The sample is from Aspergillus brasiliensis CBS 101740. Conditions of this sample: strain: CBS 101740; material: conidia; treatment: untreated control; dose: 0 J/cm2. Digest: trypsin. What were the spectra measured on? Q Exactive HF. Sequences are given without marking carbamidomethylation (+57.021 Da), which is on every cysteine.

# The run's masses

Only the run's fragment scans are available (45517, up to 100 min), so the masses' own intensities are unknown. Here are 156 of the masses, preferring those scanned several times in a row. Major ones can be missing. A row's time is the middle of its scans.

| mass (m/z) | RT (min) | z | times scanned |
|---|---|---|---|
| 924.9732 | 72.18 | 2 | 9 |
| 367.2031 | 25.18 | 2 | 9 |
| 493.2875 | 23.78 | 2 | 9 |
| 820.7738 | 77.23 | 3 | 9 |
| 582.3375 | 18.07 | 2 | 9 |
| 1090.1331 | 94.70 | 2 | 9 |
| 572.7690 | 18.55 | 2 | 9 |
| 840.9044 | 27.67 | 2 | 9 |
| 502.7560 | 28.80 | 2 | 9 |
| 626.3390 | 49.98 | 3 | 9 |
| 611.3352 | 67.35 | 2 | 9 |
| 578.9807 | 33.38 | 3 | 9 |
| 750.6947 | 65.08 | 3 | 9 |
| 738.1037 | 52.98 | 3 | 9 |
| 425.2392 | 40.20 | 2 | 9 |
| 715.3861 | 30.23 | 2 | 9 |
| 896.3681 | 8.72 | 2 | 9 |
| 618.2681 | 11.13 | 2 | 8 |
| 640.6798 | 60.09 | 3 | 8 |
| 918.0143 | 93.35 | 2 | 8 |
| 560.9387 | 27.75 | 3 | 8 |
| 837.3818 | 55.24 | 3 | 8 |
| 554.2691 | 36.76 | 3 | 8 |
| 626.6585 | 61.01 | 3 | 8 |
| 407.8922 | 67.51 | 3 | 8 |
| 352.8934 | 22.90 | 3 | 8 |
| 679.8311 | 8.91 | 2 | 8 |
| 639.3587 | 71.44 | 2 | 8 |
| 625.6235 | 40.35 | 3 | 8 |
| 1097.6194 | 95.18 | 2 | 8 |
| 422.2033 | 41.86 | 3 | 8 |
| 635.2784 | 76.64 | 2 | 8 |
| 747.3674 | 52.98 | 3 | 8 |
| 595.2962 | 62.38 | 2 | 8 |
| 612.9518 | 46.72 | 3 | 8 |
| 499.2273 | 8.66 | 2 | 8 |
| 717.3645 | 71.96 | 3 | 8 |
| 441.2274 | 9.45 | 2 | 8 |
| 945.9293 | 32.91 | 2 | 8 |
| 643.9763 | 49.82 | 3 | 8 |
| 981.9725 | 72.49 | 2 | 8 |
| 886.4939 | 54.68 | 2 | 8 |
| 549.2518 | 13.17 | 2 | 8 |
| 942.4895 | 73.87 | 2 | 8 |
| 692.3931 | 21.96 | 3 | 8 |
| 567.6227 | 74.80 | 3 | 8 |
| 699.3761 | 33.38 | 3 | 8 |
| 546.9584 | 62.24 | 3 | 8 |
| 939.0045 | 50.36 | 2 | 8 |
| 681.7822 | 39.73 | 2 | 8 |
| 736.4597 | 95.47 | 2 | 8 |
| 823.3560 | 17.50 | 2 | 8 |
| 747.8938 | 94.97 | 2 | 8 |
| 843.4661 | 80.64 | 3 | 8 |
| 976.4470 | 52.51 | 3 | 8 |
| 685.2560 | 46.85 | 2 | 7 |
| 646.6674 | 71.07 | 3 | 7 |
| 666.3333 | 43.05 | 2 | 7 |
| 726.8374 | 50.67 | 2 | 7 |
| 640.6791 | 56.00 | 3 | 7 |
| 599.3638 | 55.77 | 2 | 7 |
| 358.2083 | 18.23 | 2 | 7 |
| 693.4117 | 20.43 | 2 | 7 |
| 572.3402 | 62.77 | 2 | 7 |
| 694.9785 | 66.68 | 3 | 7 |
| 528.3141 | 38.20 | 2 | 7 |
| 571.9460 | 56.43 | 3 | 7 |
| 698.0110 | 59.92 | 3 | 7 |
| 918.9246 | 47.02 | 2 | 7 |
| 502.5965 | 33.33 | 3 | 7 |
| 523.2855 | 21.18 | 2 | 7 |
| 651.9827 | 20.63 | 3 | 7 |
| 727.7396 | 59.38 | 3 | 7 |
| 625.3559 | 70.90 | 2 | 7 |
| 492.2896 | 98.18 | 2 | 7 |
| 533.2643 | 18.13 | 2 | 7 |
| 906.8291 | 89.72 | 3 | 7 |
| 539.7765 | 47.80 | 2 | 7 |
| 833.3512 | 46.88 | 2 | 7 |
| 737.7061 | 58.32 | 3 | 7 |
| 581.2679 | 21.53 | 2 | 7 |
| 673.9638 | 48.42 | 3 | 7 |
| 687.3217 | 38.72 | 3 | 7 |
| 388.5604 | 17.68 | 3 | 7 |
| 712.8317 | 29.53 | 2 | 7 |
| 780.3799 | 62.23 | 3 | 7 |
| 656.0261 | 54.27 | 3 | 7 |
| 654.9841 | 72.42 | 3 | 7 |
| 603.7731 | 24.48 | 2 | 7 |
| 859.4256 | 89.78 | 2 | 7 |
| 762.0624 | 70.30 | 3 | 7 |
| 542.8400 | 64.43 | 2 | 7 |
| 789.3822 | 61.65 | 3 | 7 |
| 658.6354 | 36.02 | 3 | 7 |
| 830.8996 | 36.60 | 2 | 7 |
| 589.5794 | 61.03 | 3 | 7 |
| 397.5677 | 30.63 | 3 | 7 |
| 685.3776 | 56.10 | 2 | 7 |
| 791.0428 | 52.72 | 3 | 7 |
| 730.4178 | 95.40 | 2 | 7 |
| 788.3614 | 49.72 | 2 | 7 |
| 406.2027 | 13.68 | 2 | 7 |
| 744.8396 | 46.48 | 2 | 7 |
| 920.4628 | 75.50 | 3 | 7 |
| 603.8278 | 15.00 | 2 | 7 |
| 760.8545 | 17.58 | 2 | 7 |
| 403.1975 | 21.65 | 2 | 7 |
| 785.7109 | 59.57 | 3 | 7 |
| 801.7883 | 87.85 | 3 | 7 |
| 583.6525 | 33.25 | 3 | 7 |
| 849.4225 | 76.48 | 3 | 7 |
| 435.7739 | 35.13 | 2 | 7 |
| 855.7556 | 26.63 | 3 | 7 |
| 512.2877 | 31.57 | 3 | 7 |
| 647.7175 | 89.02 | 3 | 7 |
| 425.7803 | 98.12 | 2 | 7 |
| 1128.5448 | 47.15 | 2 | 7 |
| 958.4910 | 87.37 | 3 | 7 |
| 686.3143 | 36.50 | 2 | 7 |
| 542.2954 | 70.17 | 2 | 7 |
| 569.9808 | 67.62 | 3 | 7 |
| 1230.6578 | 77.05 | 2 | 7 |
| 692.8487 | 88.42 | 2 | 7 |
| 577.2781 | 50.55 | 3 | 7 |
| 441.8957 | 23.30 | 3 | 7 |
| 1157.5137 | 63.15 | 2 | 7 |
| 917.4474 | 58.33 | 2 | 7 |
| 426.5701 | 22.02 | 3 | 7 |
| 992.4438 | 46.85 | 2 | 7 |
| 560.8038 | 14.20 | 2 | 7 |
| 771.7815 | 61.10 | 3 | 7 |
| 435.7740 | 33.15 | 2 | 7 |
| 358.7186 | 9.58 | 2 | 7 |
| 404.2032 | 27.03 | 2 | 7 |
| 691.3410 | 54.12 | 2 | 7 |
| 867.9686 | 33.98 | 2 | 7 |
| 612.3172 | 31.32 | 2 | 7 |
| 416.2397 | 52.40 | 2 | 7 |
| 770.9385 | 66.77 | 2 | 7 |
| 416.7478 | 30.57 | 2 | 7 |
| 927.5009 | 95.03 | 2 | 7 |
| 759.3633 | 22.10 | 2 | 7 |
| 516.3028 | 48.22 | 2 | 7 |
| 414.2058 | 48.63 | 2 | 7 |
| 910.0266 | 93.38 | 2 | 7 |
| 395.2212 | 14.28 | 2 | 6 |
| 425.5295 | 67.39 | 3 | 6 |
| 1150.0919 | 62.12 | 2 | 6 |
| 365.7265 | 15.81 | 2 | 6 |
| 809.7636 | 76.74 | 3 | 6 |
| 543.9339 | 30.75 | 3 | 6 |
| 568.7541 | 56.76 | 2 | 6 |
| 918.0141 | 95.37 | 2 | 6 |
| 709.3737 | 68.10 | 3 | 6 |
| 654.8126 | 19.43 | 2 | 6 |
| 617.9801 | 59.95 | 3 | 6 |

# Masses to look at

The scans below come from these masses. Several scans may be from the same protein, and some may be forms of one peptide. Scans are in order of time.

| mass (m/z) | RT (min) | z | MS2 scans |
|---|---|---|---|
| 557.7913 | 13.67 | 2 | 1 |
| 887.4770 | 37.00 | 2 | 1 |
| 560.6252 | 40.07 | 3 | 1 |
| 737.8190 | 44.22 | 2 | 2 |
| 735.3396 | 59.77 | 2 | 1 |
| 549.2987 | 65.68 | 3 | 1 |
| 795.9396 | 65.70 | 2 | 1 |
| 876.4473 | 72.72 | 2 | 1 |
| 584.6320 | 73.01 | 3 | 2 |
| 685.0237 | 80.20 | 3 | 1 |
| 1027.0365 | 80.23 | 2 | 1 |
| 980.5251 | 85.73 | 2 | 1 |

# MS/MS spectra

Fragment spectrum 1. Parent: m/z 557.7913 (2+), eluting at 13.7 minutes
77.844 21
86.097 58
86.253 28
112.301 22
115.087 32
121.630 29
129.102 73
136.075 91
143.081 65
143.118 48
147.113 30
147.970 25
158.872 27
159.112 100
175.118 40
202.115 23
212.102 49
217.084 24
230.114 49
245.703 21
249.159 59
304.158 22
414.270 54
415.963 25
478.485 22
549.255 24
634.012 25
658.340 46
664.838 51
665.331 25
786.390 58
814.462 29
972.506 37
Proposed peptide: AASVQDEPAVK
Confidence in the match: 99%
From: Uncharacterized protein (ASPBRDRAFT_134507, A0A1L9U8C5)
Fragment annotation: 115.087 a2, 129.102 y1-H2O, 143.081 b2, 147.113 y1, 202.115 a3, 212.102 b3-H2O, 230.114 b3, 414.270 y4, 658.340 y6, 786.390 y7, 972.506 y9

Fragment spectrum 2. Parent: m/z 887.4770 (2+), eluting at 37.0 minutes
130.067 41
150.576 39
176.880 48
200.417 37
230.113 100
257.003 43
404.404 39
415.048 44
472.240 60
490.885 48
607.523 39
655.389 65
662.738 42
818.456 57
Proposed peptide: TQLEVQEKYPQLAAR
Confidence in the match: 90%
From: Uncharacterized protein (ASPBRDRAFT_134507, A0A1L9U8C5)
Fragment annotation: 230.113 b2, 472.240 b4, 655.389 y6, 818.456 y7

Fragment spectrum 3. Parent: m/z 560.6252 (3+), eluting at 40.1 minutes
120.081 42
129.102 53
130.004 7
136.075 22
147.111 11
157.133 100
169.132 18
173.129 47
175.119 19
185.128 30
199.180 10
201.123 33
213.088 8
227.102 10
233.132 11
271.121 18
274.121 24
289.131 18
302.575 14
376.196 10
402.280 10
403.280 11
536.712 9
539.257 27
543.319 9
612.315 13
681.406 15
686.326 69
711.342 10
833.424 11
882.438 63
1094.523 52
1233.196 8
Proposed peptide: AIICKPDPVFYSNR
Confidence in the match: 99%
From: Uncharacterized protein (ASPBRDRAFT_134507, A0A1L9U8C5)
Fragment annotation: 120.081 imm F, 136.075 imm Y, 157.133 a2, 175.119 y1, 185.128 b2, 213.088 internal-PD, 274.121 internal-IC, 289.131 internal-CK, 376.196 y3, 539.257 y4, 686.326 y5, 882.438 y7, 1094.523 y9

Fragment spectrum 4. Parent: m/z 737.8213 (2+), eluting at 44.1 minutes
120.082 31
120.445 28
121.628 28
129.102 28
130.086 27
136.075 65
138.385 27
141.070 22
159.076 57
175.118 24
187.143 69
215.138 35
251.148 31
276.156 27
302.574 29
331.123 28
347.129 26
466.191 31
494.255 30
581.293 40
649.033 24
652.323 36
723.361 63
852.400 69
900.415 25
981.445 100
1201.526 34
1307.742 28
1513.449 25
Proposed peptide: TGDGYEEAASAFEK
Confidence in the match: 99%
From: Uncharacterized protein (ASPBRDRAFT_134507, A0A1L9U8C5)
Fragment annotation: 120.082 imm F, 129.102 y1-H2O, 130.086 y1-NH3, 136.075 imm Y, 159.076 b2, 276.156 y2, 331.123 b4, 494.255 y4, 581.293 y5, 652.323 y6, 723.361 y7, 852.400 y8, 981.445 y9, 1201.526 y11

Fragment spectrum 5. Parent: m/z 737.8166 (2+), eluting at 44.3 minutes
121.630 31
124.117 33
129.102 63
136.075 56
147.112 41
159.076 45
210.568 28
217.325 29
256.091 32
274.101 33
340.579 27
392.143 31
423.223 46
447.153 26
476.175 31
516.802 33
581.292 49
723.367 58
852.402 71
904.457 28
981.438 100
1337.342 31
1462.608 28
The same precursor as scan 4 and at about the same time. Shared peaks include that scan's b2, y5, y7, y8 and y9.
Proposed peptide: TGDGYEEAASAFEK
Confidence in the match: 90%
From: Uncharacterized protein (ASPBRDRAFT_134507, A0A1L9U8C5)
Fragment annotation: 129.102 y1-H2O, 136.075 imm Y, 147.112 y1, 159.076 b2, 256.091 b3-H2O, 274.101 b3, 423.223 y3, 476.175 b5-H2O, 581.292 y5, 723.367 y7, 852.402 y8, 981.438 y9

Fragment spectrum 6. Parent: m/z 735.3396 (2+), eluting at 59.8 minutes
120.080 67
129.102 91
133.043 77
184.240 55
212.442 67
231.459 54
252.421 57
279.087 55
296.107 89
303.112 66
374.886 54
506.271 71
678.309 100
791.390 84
Proposed peptide: AACYNVLSEWEK
Confidence in the match: 90%
From: Uncharacterized protein (ASPBRDRAFT_134507, A0A1L9U8C5)
Fragment annotation: 129.102 y1-H2O, 133.043 imm C(cam), 303.112 b3, 678.309 y5, 791.390 y6

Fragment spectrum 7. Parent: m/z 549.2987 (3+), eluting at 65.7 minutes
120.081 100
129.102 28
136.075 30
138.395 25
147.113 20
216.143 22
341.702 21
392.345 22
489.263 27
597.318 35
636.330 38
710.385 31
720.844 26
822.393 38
Proposed peptide: AQLHFILGEFAEAAK selected as M+1
Confidence in the match: 90%
From: Uncharacterized protein (ASPBRDRAFT_134507, A0A1L9U8C5)
Fragment annotation: 120.081 imm F, 129.102 y1-H2O, 147.113 y1, 489.263 y5, 597.318 b5, 636.330 y6, 710.385 b6, 822.393 y8

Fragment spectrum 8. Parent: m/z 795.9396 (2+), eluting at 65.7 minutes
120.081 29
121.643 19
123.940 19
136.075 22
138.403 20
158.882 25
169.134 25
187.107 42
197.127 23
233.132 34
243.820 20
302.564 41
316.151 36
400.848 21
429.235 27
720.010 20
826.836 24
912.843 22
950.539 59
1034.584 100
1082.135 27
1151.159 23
Proposed peptide: SVELQPSLVQSYIK
Confidence in the match: 90%
From: Uncharacterized protein (ASPBRDRAFT_134507, A0A1L9U8C5)
Fragment annotation: 136.075 imm Y, 187.107 b2, 316.151 b3, 429.235 b4, 1034.584 y9

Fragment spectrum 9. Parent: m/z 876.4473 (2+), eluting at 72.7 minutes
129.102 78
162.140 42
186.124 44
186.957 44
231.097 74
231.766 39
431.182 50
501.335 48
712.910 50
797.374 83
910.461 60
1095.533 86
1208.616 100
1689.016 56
Proposed peptide: TEAEIINAISYAEATR
Confidence in the match: 90%
From: Uncharacterized protein (ASPBRDRAFT_134507, A0A1L9U8C5)
Fragment annotation: 231.097 b2, 431.182 b4, 797.374 y7, 910.461 y8, 1095.533 y10, 1208.616 y11

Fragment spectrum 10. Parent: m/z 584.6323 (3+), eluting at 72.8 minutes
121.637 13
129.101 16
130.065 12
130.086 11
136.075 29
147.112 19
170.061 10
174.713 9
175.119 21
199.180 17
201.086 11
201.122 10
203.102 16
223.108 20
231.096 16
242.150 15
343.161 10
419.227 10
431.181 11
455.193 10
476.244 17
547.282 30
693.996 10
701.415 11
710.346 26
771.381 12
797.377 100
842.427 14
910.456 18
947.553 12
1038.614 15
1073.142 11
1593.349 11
The same neutral mass as scan 9, at another charge and at about the same time. Shared peaks include that scan's b2, b4, y7 and y8.
Proposed peptide: TEAEIINAISYAEATR
Confidence in the match: 99%
From: Uncharacterized protein (ASPBRDRAFT_134507, A0A1L9U8C5)
Fragment annotation: 136.075 imm Y, 175.119 y1, 201.086 internal-EA, 201.122 internal-IS, 203.102 a2, 231.096 b2, 431.181 b4, 476.244 y4, 547.282 y5, 710.346 y6, 771.381 b7, 797.377 y7, 842.427 b8, 910.456 y8

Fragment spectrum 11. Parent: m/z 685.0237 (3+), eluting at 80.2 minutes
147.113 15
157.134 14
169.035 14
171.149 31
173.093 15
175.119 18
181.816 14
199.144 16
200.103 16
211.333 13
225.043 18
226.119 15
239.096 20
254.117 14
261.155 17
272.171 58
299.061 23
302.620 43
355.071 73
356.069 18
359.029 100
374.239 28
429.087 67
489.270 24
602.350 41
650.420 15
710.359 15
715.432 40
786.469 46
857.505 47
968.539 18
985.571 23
Proposed peptide: ATFTYLEGNAQAALLDLNK
Confidence in the match: 99%
From: Uncharacterized protein (ASPBRDRAFT_134507, A0A1L9U8C5)
Fragment annotation: 147.113 y1, 173.093 b2, 261.155 y2, 374.239 y3, 489.270 y4, 602.350 y5, 715.432 y6, 786.469 y7, 857.505 y8, 968.539 y9-NH3, 985.571 y9

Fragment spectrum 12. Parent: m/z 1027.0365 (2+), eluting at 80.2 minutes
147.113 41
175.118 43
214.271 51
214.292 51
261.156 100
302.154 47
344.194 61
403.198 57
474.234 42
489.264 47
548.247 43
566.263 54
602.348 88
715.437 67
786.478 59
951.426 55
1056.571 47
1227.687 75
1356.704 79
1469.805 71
Same neutral mass as scan 11, at another charge and at about the same time. The peaks in common include scan 11's y1, y2, y4, y5, y6 and y7.
Proposed peptide: ATFTYLEGNAQAALLDLNK
Confidence in the match: 99%
From: Uncharacterized protein (ASPBRDRAFT_134507, A0A1L9U8C5)
Fragment annotation: 147.113 y1, 261.156 y2, 302.154 b3-H2O, 403.198 b4-H2O, 489.264 y4, 566.263 b5-H2O, 602.348 y5, 715.437 y6, 786.478 y7, 1227.687 y12, 1356.704 y13, 1469.805 y14

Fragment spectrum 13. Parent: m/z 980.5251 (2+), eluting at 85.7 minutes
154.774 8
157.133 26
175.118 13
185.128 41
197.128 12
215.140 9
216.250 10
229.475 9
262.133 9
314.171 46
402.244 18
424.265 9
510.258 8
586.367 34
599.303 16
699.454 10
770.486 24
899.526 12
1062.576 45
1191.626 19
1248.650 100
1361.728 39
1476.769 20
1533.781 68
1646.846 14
Proposed peptide: ALELGDLGEYEALALNLR
Confidence in the match: 99%
From: Uncharacterized protein (ASPBRDRAFT_134507, A0A1L9U8C5)
Fragment annotation: 157.133 a2, 175.118 y1, 185.128 b2, 314.171 b3, 402.244 y3, 586.367 y5, 599.303 b6, 699.454 y6, 770.486 y7, 899.526 y8, 1062.576 y9, 1191.626 y10, 1248.650 y11, 1361.728 y12, 1476.769 y13, 1533.781 y14, 1646.846 y15

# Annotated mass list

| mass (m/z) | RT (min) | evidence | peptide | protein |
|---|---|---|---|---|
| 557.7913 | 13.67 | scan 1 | AASVQDEPAVK | Uncharacterized protein (A0A1L9U8C5) |
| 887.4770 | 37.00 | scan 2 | TQLEVQEKYPQLAAR | Uncharacterized protein (A0A1L9U8C5) |
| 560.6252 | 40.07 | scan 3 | AIICKPDPVFYSNR | Uncharacterized protein (A0A1L9U8C5) |
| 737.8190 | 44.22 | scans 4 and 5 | TGDGYEEAASAFEK | Uncharacterized protein (A0A1L9U8C5) |
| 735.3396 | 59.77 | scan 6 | AACYNVLSEWEK | Uncharacterized protein (A0A1L9U8C5) |
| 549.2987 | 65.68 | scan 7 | AQLHFILGEFAEAAK selected as M+1 | Uncharacterized protein (A0A1L9U8C5) |
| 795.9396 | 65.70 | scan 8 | SVELQPSLVQSYIK | Uncharacterized protein (A0A1L9U8C5) |
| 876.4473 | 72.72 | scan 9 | TEAEIINAISYAEATR | Uncharacterized protein (A0A1L9U8C5) |
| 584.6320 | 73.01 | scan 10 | TEAEIINAISYAEATR | Uncharacterized protein (A0A1L9U8C5) |
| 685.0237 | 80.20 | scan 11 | ATFTYLEGNAQAALLDLNK | Uncharacterized protein (A0A1L9U8C5) |
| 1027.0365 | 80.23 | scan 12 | ATFTYLEGNAQAALLDLNK | Uncharacterized protein (A0A1L9U8C5) |
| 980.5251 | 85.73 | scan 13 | ALELGDLGEYEALALNLR | Uncharacterized protein (A0A1L9U8C5) |

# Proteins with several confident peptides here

- Scans 1, 2, 3, 4, 5, 6, 7, 8, 9, 10, 11, 12 and 13: 10 peptides of Uncharacterized protein (ASPBRDRAFT_134507, A0A1L9U8C5). These scans cover residues 99-109, 164-189, 317-381, 417-431 and 585-615 of its 629 residues.